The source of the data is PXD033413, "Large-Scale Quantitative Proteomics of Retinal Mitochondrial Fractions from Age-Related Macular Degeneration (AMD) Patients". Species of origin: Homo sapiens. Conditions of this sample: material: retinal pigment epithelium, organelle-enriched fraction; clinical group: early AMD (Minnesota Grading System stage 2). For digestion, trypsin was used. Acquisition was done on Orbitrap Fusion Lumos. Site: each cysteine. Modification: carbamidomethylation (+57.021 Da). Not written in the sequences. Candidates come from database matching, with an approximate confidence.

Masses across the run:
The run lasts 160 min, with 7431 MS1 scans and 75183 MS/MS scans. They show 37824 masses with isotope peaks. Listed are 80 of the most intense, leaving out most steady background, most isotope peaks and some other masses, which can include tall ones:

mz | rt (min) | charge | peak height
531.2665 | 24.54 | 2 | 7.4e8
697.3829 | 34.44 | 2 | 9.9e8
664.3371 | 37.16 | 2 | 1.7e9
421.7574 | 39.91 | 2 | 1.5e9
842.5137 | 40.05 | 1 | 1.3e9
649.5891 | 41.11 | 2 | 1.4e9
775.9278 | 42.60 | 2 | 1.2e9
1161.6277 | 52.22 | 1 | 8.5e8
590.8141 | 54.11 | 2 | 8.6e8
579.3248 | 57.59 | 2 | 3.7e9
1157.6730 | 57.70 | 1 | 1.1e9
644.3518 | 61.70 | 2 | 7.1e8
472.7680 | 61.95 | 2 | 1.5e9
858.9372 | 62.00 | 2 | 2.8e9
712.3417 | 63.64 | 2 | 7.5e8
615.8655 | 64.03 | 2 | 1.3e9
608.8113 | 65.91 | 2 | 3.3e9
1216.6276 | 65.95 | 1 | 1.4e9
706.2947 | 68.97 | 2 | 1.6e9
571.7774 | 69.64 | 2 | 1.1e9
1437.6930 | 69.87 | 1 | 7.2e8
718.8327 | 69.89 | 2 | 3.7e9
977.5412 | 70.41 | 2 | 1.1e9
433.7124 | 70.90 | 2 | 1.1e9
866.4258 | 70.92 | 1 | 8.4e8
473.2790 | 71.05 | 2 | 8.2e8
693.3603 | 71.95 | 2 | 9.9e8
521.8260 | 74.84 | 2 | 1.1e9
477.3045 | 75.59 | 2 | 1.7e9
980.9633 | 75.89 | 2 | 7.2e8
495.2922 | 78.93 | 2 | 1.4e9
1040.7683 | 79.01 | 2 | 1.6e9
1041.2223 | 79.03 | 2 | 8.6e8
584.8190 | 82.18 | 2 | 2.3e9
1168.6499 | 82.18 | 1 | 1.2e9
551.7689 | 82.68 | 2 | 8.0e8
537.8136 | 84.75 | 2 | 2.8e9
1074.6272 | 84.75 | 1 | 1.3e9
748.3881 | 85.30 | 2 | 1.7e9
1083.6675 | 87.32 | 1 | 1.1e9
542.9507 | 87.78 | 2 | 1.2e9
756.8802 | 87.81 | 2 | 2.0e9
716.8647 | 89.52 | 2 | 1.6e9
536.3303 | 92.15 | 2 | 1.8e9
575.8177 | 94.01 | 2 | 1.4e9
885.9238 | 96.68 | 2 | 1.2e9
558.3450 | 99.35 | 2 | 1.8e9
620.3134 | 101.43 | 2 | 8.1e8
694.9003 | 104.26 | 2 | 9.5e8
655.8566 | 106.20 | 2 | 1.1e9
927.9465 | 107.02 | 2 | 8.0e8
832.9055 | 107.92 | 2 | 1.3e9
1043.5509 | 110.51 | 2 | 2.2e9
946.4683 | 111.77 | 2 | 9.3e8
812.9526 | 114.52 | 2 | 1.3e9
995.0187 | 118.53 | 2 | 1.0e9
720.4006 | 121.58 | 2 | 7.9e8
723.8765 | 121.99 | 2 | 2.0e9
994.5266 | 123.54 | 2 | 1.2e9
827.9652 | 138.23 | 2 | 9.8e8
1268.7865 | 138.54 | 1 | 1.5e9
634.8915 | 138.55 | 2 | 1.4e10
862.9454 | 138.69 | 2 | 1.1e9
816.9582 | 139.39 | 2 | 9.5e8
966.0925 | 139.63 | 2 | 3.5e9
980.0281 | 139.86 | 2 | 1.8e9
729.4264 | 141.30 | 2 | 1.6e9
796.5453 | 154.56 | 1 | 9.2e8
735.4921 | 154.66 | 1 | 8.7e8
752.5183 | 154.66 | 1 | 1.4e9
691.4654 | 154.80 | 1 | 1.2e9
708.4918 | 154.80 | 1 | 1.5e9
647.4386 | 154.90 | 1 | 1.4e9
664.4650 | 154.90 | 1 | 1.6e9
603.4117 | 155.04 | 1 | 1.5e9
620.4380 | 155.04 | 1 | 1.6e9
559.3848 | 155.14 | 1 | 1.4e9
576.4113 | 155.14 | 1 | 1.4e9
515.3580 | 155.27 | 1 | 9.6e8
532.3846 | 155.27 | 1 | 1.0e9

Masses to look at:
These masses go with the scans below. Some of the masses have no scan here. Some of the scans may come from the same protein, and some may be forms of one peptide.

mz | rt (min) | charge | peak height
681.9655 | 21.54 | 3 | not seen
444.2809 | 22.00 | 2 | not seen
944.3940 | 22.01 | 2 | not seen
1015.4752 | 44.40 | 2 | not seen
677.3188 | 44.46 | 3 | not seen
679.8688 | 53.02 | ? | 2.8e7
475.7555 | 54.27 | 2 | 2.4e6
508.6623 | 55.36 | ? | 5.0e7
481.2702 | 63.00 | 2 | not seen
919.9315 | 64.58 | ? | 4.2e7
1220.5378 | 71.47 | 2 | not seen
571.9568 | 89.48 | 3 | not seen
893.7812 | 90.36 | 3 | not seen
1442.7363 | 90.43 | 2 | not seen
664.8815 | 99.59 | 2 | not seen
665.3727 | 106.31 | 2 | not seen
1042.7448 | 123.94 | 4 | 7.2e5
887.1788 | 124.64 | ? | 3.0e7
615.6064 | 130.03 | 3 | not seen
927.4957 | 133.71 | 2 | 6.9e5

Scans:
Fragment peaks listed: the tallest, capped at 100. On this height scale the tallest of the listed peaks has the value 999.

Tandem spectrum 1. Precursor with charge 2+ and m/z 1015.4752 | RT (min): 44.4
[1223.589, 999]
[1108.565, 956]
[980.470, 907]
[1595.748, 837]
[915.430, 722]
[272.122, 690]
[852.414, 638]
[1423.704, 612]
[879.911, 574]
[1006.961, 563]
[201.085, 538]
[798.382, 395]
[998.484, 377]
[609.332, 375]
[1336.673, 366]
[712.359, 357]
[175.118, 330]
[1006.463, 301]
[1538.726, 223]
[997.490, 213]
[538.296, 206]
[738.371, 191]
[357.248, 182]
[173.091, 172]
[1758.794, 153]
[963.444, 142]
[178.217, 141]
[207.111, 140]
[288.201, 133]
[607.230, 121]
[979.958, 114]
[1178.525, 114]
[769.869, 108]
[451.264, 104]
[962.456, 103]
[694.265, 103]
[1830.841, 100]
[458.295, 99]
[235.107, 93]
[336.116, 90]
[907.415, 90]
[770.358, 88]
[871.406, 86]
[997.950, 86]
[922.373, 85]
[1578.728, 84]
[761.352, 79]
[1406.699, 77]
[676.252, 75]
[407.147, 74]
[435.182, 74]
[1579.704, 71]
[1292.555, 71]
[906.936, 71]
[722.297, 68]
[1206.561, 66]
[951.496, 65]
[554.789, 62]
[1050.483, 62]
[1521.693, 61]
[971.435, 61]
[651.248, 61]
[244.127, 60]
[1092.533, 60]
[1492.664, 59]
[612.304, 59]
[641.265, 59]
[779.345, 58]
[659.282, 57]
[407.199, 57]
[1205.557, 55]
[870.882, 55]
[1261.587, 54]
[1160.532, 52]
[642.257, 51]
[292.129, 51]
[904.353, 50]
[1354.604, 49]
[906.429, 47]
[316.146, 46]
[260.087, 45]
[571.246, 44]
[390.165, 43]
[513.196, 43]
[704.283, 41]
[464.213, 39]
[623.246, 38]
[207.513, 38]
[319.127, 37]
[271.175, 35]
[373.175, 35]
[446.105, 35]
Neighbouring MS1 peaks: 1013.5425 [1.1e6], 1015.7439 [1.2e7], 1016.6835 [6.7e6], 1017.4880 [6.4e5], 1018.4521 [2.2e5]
Leading candidate: AEAYGDSLDKQNEASYLR
Conf.: 99%
Identified fragments: 175.12 -> y1, 288.20 -> y2, 451.26 -> y3, 538.30 -> y4, 609.33 -> y5, 738.37 -> y6, 852.41 -> y7, 980.47 -> y8, 1108.57 -> y9, 554.79 -> y9(2+), 1223.59 -> y10, 612.30 -> y10(2+), 1336.67 -> y11, 1423.70 -> y12, 712.36 -> y12(2+), 1538.73 -> y13, 769.87 -> y13(2+), 1595.75 -> y14, 798.38 -> y14(2+), 1758.79 -> y15, 879.91 -> y15(2+), 915.43 -> y16(2+), 979.96 -> y17(2+), 201.09 -> b2, 272.12 -> b3, 435.18 -> b4, 607.23 -> b6, 694.27 -> b7, 922.37 -> b9, 1178.53 -> b11, 1292.56 -> b12, 1492.66 -> b14, 271.18 -> y2-NH3, 962.46 -> y8-H2O, 963.44 -> y8-NH3, 1206.56 -> y10-NH3, 1406.70 -> y12-NH3, 1521.69 -> y13-NH3, 761.35 -> y13-NH3(2+), 1578.73 -> y14-NH3, 871.41 -> y15-NH3(2+), 906.43 -> y16-H2O(2+), 971.44 -> y17-NH3(2+), 676.25 -> b7-H2O, 904.35 -> b9-H2O, 173.09 -> a2, 244.13 -> a3, 1006.46 -> parent-H2O(2+), 1006.96 -> parent-NH3(2+), 207.11 -> internal AY-CO, 235.11 -> internal AY, 260.09 -> internal GDS, 292.13 -> internal AYG, 316.15 -> internal DSL, 336.12 -> internal YGD, 906.94 -> y16-H2O(2+)+i

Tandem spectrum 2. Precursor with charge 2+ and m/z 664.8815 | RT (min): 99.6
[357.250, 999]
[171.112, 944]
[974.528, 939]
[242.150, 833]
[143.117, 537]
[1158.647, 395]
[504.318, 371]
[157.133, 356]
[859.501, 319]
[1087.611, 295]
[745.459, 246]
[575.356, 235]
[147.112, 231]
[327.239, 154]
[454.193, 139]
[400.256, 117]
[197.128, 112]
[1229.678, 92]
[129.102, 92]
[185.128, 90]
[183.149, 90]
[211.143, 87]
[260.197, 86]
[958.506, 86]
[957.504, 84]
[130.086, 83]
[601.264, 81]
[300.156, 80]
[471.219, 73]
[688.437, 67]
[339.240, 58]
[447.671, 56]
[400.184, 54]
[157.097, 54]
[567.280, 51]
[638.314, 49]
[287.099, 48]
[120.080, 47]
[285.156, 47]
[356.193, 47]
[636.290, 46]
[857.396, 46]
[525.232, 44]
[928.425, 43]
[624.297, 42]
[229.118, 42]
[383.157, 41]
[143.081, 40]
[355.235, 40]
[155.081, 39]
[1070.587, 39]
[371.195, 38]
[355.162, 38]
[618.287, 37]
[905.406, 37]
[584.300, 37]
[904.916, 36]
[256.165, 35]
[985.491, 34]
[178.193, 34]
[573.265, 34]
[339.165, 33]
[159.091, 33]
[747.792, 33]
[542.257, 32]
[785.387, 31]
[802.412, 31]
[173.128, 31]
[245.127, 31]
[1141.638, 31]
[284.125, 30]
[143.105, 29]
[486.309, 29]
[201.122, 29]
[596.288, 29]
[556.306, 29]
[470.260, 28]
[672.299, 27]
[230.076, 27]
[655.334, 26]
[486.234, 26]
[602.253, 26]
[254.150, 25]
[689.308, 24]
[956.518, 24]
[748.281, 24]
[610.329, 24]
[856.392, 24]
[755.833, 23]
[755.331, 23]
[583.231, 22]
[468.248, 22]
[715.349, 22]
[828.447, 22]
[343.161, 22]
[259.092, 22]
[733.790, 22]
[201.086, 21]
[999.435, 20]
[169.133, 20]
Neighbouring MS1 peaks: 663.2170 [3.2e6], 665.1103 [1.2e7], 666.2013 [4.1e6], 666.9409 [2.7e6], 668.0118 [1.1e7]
Leading candidate: VAAIDNGLAFPLK
Conf.: 99%
Identified fragments: 147.11 -> y1, 260.20 -> y2, 357.25 -> y3, 504.32 -> y4, 575.36 -> y5, 688.44 -> y6, 745.46 -> y7, 859.50 -> y8, 974.53 -> y9, 1087.61 -> y10, 1158.65 -> y11, 1229.68 -> y12, 171.11 -> b2, 242.15 -> b3, 355.24 -> b4, 470.26 -> b5, 584.30 -> b6, 129.10 -> y1-H2O, 130.09 -> y1-NH3, 339.24 -> y3-H2O, 486.31 -> y4-H2O, 956.52 -> y9-H2O, 957.50 -> y9-NH3, 1070.59 -> y10-NH3, 567.28 -> b6-NH3, 624.30 -> b7-NH3, 143.12 -> a2, 327.24 -> a4, 556.31 -> a6, 143.08 -> internal AA, 157.13 -> internal AI-CO, 183.15 -> internal PL-CO, 185.13 -> internal AI, 201.12 -> internal ID-CO, 211.14 -> internal PL, 229.12 -> internal ID, 230.08 -> internal DN, 245.13 -> internal FP, 256.17 -> internal AAI, 285.16 -> internal NGL, 287.10 -> internal DNG, 300.16 -> internal AID, 343.16 -> internal IDN, 356.19 -> internal NGLA, 371.20 -> internal AAID, 400.18 -> internal IDNG, 120.08 -> immonium F, 958.51 -> y9-NH3+i

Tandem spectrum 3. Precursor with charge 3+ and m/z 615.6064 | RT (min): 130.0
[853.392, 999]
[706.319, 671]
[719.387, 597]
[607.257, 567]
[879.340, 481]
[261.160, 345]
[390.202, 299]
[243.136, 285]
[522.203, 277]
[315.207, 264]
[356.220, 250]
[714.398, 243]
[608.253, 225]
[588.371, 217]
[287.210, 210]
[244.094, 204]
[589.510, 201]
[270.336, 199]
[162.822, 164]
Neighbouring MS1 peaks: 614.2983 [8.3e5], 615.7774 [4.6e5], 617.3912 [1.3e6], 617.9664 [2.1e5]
Leading candidate: FMQDPMEIFVDDETK
Conf.: 90%
Identified fragments: 607.26 -> y5, 706.32 -> y6, 853.39 -> y7, 522.20 -> b4, 879.34 -> b7, 243.14 -> internal EI, 244.09 -> internal QD, 261.16 -> internal IF, 390.20 -> internal EIF

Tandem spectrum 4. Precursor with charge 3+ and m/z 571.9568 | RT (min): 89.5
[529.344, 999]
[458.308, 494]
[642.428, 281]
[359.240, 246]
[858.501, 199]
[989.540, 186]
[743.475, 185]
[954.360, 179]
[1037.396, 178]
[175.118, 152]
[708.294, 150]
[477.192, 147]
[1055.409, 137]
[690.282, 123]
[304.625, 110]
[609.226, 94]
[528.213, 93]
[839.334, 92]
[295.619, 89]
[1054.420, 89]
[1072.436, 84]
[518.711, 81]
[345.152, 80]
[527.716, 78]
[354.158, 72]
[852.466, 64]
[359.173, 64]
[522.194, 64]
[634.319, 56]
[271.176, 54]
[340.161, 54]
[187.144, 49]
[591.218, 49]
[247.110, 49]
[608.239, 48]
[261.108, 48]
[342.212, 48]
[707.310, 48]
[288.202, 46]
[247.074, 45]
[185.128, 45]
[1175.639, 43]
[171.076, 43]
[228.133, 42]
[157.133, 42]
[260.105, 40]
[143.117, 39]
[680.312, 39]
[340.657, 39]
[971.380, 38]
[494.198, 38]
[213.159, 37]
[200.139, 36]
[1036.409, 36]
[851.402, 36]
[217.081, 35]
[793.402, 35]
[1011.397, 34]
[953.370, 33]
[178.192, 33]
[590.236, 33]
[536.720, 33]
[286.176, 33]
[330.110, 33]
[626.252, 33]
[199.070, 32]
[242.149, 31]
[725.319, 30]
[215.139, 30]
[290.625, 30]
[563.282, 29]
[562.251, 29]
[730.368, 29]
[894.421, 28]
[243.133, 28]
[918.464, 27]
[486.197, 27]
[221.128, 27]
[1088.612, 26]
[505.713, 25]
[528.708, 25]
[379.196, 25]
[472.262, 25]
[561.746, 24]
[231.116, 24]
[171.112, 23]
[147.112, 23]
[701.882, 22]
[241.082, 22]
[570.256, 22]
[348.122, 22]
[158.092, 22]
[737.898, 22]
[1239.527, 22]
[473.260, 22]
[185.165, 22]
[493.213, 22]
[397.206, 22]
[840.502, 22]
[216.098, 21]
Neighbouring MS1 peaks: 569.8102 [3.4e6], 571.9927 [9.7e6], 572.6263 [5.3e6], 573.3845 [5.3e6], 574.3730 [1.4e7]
Leading candidate: QSEGHSVMDTLAVALR
Conf.: 99%
Identified fragments: 175.12 -> y1, 288.20 -> y2, 359.24 -> y3, 458.31 -> y4, 529.34 -> y5, 642.43 -> y6, 743.48 -> y7, 858.50 -> y8, 989.54 -> y9, 1088.61 -> y10, 1175.64 -> y11, 793.40 -> y15(2+), 216.10 -> b2, 626.25 -> b6, 725.32 -> b7, 971.38 -> b9, 486.20 -> b9(2+), 1072.44 -> b10, 536.72 -> b10(2+), 158.09 -> y1-NH3, 271.18 -> y2-NH3, 342.21 -> y3-NH3, 199.07 -> b2-NH3, 522.19 -> b5-NH3, 261.11 -> b5-H2O(2+), 608.24 -> b6-H2O, 609.23 -> b6-NH3, 304.63 -> b6-H2O(2+), 707.31 -> b7-H2O, 708.29 -> b7-NH3, 354.16 -> b7-H2O(2+), 839.33 -> b8-NH3, 953.37 -> b9-H2O, 954.36 -> b9-NH3, 477.19 -> b9-H2O(2+), 1054.42 -> b10-H2O, 1055.41 -> b10-NH3, 527.72 -> b10-H2O(2+), 528.21 -> b10-NH3(2+), 1239.53 -> b12-NH3, 143.12 -> internal AV-CO, 157.13 -> internal LA-CO, 171.11 -> internal AV, 185.13 -> internal LA, 187.14 -> internal TL-CO, 215.14 -> internal TL, 217.08 -> internal SE, 231.12 -> internal VM, 242.15 -> internal AVA, 247.07 -> internal MD, 286.18 -> internal TLA, 330.11 -> internal MDT-H2O, 348.12 -> internal MDT

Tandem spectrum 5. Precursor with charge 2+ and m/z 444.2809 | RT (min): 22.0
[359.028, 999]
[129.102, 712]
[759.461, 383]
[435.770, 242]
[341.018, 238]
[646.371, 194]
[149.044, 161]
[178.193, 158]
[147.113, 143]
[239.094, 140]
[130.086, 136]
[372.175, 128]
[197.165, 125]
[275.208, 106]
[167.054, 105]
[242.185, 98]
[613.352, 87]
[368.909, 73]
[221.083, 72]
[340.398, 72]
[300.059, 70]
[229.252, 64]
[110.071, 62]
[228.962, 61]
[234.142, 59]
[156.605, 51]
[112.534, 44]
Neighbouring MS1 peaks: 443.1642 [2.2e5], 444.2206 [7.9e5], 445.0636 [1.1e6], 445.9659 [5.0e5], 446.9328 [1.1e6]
Leading candidate: KIEELKK
Conf.: 95%
Identified fragments: 147.11 -> y1, 275.21 -> y2, 646.37 -> y5, 759.46 -> y6, 242.19 -> b2, 613.35 -> b5, 129.10 -> y1-H2O, 130.09 -> y1-NH3, 435.77 -> parent-NH3(2+), 372.18 -> internal IEE

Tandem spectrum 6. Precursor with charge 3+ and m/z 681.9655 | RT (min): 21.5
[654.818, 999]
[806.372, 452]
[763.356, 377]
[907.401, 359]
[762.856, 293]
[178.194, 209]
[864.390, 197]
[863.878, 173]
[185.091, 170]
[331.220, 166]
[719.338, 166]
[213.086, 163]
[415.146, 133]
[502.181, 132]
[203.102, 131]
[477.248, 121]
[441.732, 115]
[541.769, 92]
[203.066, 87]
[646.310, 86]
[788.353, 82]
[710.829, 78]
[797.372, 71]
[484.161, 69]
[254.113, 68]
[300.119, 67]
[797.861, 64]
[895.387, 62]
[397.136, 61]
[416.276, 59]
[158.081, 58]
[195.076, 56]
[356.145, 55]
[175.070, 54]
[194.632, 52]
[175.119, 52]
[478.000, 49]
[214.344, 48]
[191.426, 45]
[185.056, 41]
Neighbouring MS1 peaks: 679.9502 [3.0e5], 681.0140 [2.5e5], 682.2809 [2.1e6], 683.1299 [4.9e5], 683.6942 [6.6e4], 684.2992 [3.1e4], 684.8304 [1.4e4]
Leading candidate: ETSDSSEPEEAPHTTDRR
Conf.: 99%
Identified fragments: 175.12 -> y1, 331.22 -> y2, 441.73 -> y7(2+), 477.25 -> y8(2+), 541.77 -> y9(2+), 654.82 -> y11(2+), 719.34 -> y12(2+), 762.86 -> y13(2+), 806.37 -> y14(2+), 863.88 -> y15(2+), 907.40 -> y16(2+), 646.31 -> y11-NH3(2+), 710.83 -> y12-NH3(2+), 797.37 -> y14-H2O(2+), 797.86 -> y14-NH3(2+), 213.09 -> b2-H2O, 300.12 -> b3-H2O, 415.15 -> b4-H2O, 502.18 -> b5-H2O, 203.10 -> a2, 175.07 -> internal SS, 185.06 -> internal SD-H2O, 203.07 -> internal SD, 356.15 -> internal EPE, 763.36 -> y13(2+)+i

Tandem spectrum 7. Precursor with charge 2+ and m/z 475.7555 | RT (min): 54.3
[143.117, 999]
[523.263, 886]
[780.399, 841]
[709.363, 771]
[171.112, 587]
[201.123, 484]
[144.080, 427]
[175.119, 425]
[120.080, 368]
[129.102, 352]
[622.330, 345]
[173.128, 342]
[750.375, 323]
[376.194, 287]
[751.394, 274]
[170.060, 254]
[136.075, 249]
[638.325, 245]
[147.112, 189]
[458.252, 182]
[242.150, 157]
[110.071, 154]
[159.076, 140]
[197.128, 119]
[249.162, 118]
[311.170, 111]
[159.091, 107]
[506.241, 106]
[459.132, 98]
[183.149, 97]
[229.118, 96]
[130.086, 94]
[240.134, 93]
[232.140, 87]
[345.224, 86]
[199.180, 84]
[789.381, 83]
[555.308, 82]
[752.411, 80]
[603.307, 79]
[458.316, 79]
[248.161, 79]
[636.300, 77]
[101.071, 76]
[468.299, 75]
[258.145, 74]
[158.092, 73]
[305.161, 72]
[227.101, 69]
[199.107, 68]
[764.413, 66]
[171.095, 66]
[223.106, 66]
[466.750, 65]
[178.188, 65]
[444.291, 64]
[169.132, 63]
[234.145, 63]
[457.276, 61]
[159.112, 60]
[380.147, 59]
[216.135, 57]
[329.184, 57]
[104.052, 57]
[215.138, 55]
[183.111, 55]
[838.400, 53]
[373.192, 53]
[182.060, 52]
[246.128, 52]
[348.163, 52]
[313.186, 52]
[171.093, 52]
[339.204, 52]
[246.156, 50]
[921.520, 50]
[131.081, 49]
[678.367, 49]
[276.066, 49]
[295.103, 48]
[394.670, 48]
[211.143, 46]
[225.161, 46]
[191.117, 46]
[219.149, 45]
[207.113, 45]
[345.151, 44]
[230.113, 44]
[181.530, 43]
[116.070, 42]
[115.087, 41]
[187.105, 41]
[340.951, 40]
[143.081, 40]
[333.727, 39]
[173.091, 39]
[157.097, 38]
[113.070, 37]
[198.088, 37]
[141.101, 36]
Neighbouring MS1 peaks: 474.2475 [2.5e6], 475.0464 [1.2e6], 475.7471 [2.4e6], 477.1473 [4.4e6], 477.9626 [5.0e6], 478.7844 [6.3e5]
Leading candidate: GLASVFSNR
Conf.: 99%
Identified fragments: 175.12 -> y1, 376.19 -> y3, 523.26 -> y4, 622.33 -> y5, 709.36 -> y6, 780.40 -> y7, 171.11 -> b2, 242.15 -> b3, 329.18 -> b4, 158.09 -> y1-NH3, 311.17 -> b4-H2O, 143.12 -> a2, 466.75 -> parent-H2O(2+), 131.08 -> internal AS-CO, 159.08 -> internal AS, 159.11 -> internal SV-CO, 187.11 -> internal SV, 240.13 -> internal ASV-H2O, 258.15 -> internal ASV, 120.08 -> immonium F

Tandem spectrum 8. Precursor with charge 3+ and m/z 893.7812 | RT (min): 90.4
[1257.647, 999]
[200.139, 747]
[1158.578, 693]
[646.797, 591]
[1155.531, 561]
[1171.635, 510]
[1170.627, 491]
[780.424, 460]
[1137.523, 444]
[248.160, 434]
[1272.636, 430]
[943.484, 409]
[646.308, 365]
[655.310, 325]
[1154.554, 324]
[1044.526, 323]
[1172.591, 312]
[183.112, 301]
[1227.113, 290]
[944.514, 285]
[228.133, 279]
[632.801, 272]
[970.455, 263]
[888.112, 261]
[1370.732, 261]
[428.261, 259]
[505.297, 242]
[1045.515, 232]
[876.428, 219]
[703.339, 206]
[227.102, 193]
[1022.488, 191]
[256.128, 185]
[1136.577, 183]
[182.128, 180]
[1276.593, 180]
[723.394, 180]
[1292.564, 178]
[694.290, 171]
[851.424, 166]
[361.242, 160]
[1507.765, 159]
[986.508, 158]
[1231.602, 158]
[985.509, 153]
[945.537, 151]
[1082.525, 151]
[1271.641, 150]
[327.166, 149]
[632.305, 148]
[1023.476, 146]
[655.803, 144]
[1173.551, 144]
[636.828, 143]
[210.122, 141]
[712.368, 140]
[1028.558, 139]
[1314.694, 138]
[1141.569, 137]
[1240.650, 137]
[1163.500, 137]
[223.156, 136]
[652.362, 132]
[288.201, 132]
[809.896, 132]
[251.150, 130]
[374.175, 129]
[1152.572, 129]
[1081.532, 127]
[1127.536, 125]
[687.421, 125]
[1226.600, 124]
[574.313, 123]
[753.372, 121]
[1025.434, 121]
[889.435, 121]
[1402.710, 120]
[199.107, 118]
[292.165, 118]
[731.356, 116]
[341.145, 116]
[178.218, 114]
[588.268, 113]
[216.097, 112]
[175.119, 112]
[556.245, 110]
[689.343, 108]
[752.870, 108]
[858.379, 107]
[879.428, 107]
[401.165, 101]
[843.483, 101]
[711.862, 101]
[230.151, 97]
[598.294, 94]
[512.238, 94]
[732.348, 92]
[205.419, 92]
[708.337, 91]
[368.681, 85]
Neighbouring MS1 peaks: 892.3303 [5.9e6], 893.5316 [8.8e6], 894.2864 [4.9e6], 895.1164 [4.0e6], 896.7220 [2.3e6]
Leading candidate: QVMNTHFNSLHIVNTYGAFGSITK
Conf.: 99%
Identified fragments: 248.16 -> y2, 361.24 -> y3, 505.30 -> y5, 652.36 -> y6, 723.39 -> y7, 780.42 -> y8, 943.48 -> y9, 1044.53 -> y10, 1158.58 -> y11, 1257.65 -> y12, 1370.73 -> y13, 1507.77 -> y14, 1226.60 -> y22(2+), 228.13 -> b2, 858.38 -> b7, 655.31 -> b11(2+), 711.86 -> b12(2+), 230.15 -> y2-H2O, 1141.57 -> y11-NH3, 1152.57 -> y21-NH3(2+), 210.12 -> b2-H2O, 556.25 -> b5-H2O, 694.29 -> b6-NH3, 1154.55 -> b10-H2O, 1155.53 -> b10-NH3, 1292.56 -> b11-NH3, 646.31 -> b11-H2O(2+), 646.80 -> b11-NH3(2+), 703.34 -> b12-NH3(2+), 752.87 -> b13-NH3(2+), 809.90 -> b14-NH3(2+), 970.46 -> b17-NH3(2+), 200.14 -> a2, 888.11 -> parent-NH3(3+), 216.10 -> internal NT, 223.16 -> internal LH-CO, 251.15 -> internal LH, 712.37 -> b12(2+)+i, 753.37 -> b13-NH3(2+)+i

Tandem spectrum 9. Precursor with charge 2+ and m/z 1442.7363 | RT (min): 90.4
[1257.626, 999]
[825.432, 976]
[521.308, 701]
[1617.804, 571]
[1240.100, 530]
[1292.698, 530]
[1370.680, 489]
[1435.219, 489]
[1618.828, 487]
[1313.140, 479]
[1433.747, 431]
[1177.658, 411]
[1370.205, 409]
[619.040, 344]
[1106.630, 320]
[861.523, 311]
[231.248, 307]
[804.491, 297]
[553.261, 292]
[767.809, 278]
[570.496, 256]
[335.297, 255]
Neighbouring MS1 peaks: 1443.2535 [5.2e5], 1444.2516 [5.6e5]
Leading candidate: KIEPELDGSAQVTSHDASTNGLINFIK
Conf.: 90%
Identified fragments: 521.31 -> y4, 804.49 -> y7, 1106.63 -> y10, 1177.66 -> y11, 1292.70 -> y12, 1617.80 -> y15, 1257.63 -> y24(2+), 825.43 -> b7, 1313.14 -> b25(2+), 1433.75 -> parent-H2O(2+)

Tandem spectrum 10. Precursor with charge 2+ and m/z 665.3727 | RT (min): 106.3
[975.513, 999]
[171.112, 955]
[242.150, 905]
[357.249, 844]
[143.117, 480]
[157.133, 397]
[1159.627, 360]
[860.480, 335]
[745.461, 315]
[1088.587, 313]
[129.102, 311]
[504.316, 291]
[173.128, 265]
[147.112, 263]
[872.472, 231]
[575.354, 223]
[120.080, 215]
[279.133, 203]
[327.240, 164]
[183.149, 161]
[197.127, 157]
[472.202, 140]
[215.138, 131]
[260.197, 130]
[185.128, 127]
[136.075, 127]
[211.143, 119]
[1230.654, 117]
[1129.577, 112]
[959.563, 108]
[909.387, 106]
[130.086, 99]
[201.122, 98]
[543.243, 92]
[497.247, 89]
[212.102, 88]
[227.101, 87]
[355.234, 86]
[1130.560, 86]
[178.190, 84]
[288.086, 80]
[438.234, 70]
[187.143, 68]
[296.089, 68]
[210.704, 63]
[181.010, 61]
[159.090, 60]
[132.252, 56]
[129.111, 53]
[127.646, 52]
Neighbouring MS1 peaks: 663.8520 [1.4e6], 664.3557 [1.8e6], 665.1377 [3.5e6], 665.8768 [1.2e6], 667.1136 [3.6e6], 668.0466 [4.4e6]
Against scan 2, this peptide measures about 0.98 Da heavier. Shared peaks include scan 2's b3, b4, y1, y2, y3, y4, y5 and y7. Shifted by that mass: scan 2's y8 to 860.48, y9 to 975.51, y10 to 1088.59, y11 to 1159.63, y12 to 1230.65.
Leading candidate: VAAIDN[Deamidated]GLAFPLK
Conf.: 99%
Identified fragments: 147.11 -> y1, 260.20 -> y2, 357.25 -> y3, 504.32 -> y4, 575.35 -> y5, 745.46 -> y7, 860.48 -> y8, 975.51 -> y9, 1088.59 -> y10, 1159.63 -> y11, 1230.65 -> y12, 171.11 -> b2, 242.15 -> b3, 355.23 -> b4, 129.10 -> y1-H2O, 130.09 -> y1-NH3, 143.12 -> a2, 327.24 -> a4, 157.13 -> internal AI-CO, 183.15 -> internal PL-CO, 185.13 -> internal AI, 211.14 -> internal PL, 120.08 -> immonium F

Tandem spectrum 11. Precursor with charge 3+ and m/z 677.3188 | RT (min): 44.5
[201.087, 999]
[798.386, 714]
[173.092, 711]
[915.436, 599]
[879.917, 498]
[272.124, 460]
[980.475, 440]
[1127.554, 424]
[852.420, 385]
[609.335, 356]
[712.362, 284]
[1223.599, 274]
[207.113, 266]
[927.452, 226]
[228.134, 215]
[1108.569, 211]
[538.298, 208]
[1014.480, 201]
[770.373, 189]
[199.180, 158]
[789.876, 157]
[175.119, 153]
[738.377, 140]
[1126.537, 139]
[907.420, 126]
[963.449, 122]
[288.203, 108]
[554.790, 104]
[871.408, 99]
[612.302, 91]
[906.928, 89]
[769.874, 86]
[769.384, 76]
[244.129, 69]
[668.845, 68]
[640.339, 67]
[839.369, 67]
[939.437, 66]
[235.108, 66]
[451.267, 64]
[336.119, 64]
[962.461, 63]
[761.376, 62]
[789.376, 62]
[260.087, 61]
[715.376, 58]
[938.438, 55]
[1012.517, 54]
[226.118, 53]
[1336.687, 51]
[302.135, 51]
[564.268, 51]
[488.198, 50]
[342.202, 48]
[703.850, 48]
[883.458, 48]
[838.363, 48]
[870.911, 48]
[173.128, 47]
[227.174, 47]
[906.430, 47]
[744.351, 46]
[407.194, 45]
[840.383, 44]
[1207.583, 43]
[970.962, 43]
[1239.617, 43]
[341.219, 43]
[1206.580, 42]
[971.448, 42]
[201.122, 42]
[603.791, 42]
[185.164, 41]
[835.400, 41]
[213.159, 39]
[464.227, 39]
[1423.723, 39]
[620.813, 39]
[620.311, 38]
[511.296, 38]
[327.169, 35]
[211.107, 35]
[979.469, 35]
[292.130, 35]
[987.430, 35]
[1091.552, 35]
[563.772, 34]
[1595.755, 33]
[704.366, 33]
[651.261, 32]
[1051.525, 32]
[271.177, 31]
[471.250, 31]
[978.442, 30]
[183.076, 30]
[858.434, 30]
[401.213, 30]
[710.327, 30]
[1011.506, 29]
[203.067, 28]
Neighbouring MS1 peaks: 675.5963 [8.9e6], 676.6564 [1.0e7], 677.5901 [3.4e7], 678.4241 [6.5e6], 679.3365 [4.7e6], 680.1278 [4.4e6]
The same neutral mass as scan 1, at another charge and at about the same time. The peaks in common include scan 1's y11, y12, y12(2+), y13(2+), y14, y14(2+), y15(2+) and y16(2+).
Leading candidate: AEAYGDSLDKQNEASYLR
Conf.: 99%
Identified fragments: 175.12 -> y1, 288.20 -> y2, 451.27 -> y3, 538.30 -> y4, 609.34 -> y5, 738.38 -> y6, 852.42 -> y7, 980.48 -> y8, 1108.57 -> y9, 554.79 -> y9(2+), 1223.60 -> y10, 612.30 -> y10(2+), 1336.69 -> y11, 668.85 -> y11(2+), 1423.72 -> y12, 712.36 -> y12(2+), 769.87 -> y13(2+), 1595.76 -> y14, 798.39 -> y14(2+), 879.92 -> y15(2+), 915.44 -> y16(2+), 201.09 -> b2, 272.12 -> b3, 271.18 -> y2-NH3, 835.40 -> y7-NH3, 962.46 -> y8-H2O, 963.45 -> y8-NH3, 1091.55 -> y9-NH3, 1206.58 -> y10-NH3, 603.79 -> y10-NH3(2+), 703.85 -> y12-NH3(2+), 789.38 -> y14-H2O(2+), 789.88 -> y14-NH3(2+), 870.91 -> y15-H2O(2+), 871.41 -> y15-NH3(2+), 906.43 -> y16-H2O(2+), 906.93 -> y16-NH3(2+), 971.45 -> y17-NH3(2+), 183.08 -> b2-H2O, 173.09 -> a2, 244.13 -> a3, 173.13 -> internal SL-CO, 201.12 -> internal SL, 203.07 -> internal DS, 207.11 -> internal AY-CO, 235.11 -> internal AY, 260.09 -> internal GDS, 292.13 -> internal AYG, 336.12 -> internal YGD, 1207.58 -> y10-NH3+i
Another precursor seems to contribute: ILDEIEEHNIK (2+), giving 227.17 -> b2, 342.20 -> b3, 511.30 -> y4, 640.34 -> y5, 769.38 -> y6, 979.47 -> b8, 1011.51 -> y8, 1126.54 -> y9, 1239.62 -> y10

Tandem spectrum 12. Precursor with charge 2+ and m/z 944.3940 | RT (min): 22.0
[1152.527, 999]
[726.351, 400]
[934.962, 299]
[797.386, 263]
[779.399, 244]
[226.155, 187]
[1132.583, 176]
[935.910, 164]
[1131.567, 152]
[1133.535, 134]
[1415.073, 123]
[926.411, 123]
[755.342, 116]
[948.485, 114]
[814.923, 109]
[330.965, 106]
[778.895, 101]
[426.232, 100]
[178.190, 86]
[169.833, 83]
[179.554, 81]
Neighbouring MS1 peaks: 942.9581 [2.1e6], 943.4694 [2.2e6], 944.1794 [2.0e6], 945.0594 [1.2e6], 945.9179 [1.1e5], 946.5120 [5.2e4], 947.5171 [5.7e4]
Leading candidate: ETSDSSEPEEAPHTTDR
Conf.: 60%
Identified fragments: 726.35 -> y6, 797.39 -> y7, 1152.53 -> y10

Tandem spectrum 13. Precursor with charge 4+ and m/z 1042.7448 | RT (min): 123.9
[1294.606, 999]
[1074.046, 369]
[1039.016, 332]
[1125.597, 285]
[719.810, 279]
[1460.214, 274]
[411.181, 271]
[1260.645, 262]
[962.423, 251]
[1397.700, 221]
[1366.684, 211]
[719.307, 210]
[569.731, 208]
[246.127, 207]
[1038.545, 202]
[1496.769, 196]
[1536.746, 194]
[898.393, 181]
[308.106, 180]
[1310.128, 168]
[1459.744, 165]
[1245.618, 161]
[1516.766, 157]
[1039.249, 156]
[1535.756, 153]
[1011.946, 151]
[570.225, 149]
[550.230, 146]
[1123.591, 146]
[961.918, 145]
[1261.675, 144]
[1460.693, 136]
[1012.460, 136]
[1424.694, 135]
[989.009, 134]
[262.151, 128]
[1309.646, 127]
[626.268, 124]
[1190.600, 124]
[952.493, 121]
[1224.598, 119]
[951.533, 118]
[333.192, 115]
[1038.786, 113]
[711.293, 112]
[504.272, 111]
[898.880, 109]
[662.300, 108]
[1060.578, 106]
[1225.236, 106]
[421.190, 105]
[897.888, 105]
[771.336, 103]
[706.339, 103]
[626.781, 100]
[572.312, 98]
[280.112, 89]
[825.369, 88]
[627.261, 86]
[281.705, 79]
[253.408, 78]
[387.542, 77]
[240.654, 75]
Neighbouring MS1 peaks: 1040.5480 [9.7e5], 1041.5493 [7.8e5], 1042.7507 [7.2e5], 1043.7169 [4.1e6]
Leading candidate: CIHSGTDETHLADLEDQVATAAAQVHHAELQISDIESR
Conf.: 90%
Identified fragments: 262.15 -> y2, 504.27 -> y4, 706.34 -> y6, 1060.58 -> y9, 1260.65 -> y11, 1397.70 -> y12, 952.49 -> y17(2+), 1038.55 -> y19(2+), 1074.05 -> y20(2+), 1123.59 -> y21(2+), 1309.65 -> y24(2+), 411.18 -> b3, 569.73 -> b10(2+), 626.27 -> b11(2+), 719.31 -> b13(2+), 897.89 -> b16(2+), 961.92 -> b17(2+), 1516.77 -> y13-H2O, 246.13 -> a2, 719.81 -> b13(2+)+i, 898.39 -> b16(2+)+i, 962.42 -> b17(2+)+i
Another precursor seems to contribute: CFIEEIPDETMVIGNYR (2+), giving 308.11 -> b2, 421.19 -> b3, 550.23 -> b4, 1294.61 -> y11, 1536.75 -> y13

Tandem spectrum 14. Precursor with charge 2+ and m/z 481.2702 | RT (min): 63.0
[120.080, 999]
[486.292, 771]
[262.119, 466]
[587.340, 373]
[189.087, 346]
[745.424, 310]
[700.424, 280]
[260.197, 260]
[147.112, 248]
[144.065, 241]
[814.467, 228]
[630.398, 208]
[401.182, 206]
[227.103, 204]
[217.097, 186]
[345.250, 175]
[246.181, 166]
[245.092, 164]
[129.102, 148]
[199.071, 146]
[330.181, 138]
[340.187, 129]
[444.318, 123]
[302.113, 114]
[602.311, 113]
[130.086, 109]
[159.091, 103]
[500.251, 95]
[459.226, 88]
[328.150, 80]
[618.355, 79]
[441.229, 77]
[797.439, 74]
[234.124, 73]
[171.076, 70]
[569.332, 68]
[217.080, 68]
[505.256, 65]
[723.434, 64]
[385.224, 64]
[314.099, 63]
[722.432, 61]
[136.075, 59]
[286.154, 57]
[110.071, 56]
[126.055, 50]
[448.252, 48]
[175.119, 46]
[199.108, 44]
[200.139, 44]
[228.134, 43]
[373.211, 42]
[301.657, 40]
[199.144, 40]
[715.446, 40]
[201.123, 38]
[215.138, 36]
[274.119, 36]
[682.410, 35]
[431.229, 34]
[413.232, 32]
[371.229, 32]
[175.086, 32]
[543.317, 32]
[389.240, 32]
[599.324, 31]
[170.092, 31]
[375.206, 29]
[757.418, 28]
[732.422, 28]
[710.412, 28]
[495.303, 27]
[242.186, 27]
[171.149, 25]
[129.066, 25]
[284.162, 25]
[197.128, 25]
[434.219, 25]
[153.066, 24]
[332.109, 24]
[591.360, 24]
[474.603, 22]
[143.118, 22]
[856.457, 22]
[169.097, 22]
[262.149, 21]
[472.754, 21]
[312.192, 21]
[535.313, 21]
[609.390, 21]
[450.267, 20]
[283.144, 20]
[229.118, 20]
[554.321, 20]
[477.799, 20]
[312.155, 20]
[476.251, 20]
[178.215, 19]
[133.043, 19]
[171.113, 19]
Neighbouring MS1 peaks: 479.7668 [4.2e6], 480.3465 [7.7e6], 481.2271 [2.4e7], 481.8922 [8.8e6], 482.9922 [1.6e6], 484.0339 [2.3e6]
Leading candidate: FNITPEIK
Conf.: 99%
Identified fragments: 147.11 -> y1, 260.20 -> y2, 389.24 -> y3, 486.29 -> y4, 587.34 -> y5, 700.42 -> y6, 814.47 -> y7, 262.12 -> b2, 375.21 -> b3, 476.25 -> b4, 129.10 -> y1-H2O, 130.09 -> y1-NH3, 242.19 -> y2-H2O, 371.23 -> y3-H2O, 569.33 -> y5-H2O, 682.41 -> y6-H2O, 797.44 -> y7-NH3, 245.09 -> b2-NH3, 459.23 -> b4-NH3, 234.12 -> a2, 472.75 -> parent-NH3(2+), 171.11 -> internal TP-CO, 197.13 -> internal IT-H2O, 199.11 -> internal TP, 200.14 -> internal NI-CO, 215.14 -> internal IT, 227.10 -> internal PE, 228.13 -> internal NI, 312.19 -> internal ITP, 328.15 -> internal TPE, 340.19 -> internal PEI, 120.08 -> immonium F
Another precursor seems to contribute: DTDWVVVK (2+), giving 217.08 -> b2, 246.18 -> y2, 332.11 -> b3, 345.25 -> y3, 444.32 -> y4, 630.40 -> y5, 745.42 -> y6

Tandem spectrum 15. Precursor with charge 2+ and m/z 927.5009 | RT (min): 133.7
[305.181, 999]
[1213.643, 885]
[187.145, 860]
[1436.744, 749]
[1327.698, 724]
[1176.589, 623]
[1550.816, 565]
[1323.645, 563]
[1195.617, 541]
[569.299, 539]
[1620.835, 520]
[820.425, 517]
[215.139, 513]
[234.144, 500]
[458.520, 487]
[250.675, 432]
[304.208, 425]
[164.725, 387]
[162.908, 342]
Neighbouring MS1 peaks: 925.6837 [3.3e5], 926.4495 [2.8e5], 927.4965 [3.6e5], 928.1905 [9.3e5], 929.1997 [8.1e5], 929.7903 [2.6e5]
Leading candidate: TLAQLNPESSLFIIASK plus a sodium ion in place of a proton (+21.982 Da), site not determined
Conf.: 90%
Identified fragments: 234.14 -> y2, 305.18 -> y3, 1213.64 -> y11, 1327.70 -> y12, 820.43 -> y15(2+), 215.14 -> b2, 1176.59 -> b11, 1323.65 -> b12, 1436.74 -> b13, 1620.84 -> b15, 1195.62 -> y11-H2O, 1550.82 -> y14-H2O, 187.15 -> a2

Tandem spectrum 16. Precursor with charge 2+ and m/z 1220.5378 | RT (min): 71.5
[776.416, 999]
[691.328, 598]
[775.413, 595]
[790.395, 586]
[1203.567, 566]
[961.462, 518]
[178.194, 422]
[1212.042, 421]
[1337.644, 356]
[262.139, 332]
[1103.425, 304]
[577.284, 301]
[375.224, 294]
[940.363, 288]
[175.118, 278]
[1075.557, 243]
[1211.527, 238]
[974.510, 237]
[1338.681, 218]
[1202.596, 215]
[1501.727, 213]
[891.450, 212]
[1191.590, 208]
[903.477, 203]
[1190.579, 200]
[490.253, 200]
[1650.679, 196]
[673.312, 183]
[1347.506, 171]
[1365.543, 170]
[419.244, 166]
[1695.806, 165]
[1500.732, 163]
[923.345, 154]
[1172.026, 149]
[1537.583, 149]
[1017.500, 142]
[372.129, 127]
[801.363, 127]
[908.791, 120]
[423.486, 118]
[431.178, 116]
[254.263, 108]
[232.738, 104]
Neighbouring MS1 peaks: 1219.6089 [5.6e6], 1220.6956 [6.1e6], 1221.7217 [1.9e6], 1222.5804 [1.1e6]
Leading candidate: EMEQNNGHYFDTAIVNSDLDK
Conf.: 99%
Identified fragments: 262.14 -> y2, 375.22 -> y3, 490.25 -> y4, 577.28 -> y5, 691.33 -> y6, 790.40 -> y7, 903.48 -> y8, 974.51 -> y9, 1075.56 -> y10, 1190.58 -> y11, 1337.64 -> y12, 1500.73 -> y13, 940.36 -> b8, 1103.43 -> b9, 1365.54 -> b11, 1537.58 -> b13, 1650.68 -> b14, 673.31 -> y6-H2O, 372.13 -> b3-H2O, 923.35 -> b8-NH3, 1347.51 -> b11-H2O, 1211.53 -> parent-H2O(2+), 1212.04 -> parent-NH3(2+), 431.18 -> internal SDLD, 1191.59 -> y11+i, 1501.73 -> y13+i

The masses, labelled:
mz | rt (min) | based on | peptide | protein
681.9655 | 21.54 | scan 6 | ETSDSSEPEEAPHTTDRR | MYRIP
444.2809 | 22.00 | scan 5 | KIEELKK | ANKHD1 (or a close relative)
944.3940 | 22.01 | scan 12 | ETSDSSEPEEAPHTTDR (uncertain) | MYRIP, if the peptide is right
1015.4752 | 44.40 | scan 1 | AEAYGDSLDKQNEASYLR | MYRIP
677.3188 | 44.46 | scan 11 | AEAYGDSLDKQNEASYLR | MYRIP
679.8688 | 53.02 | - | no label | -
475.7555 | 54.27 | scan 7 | GLASVFSNR | ACOT11
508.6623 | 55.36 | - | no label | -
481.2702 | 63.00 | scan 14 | FNITPEIK | CRAT
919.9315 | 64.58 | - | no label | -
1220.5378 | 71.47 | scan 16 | EMEQNNGHYFDTAIVNSDLDK | PALS1
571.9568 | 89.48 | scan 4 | QSEGHSVMDTLAVALR | MYRIP
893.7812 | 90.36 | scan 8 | QVMNTHFNSLHIVNTYGAFGSITK | LMF1
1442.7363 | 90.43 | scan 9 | KIEPELDGSAQVTSHDASTNGLINFIK | GPI
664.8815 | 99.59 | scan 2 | VAAIDNGLAFPLK | PI4K2A
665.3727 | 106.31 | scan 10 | VAAIDN[Deamidated]GLAFPLK | PI4K2A
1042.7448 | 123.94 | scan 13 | CIHSGTDETHLADLEDQVATAAAQVHHAELQISDIESR | MYRIP
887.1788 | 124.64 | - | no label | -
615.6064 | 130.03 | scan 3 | FMQDPMEIFVDDETK | DDX39B
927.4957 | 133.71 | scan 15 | TLAQLNPESSLFIIASK with a sodium ion in place of a proton (+21.982 Da) (unlocalised) | GPI

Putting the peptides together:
- Scans 1, 4, 6, 11 and 13: 4 peptides of Rab effector MyRIP (MYRIP, Q8NFW9). These scans cover residues 181-196, 209-226, 506-523 and 724-761 of its 859 residues. Scan 12 may belong here too.
- Scans 9 and 15: 2 peptides of Glucose-6-phosphate isomerase (GPI, P06744). These scans cover residues 195-211 and 524-550 of its 558 residues.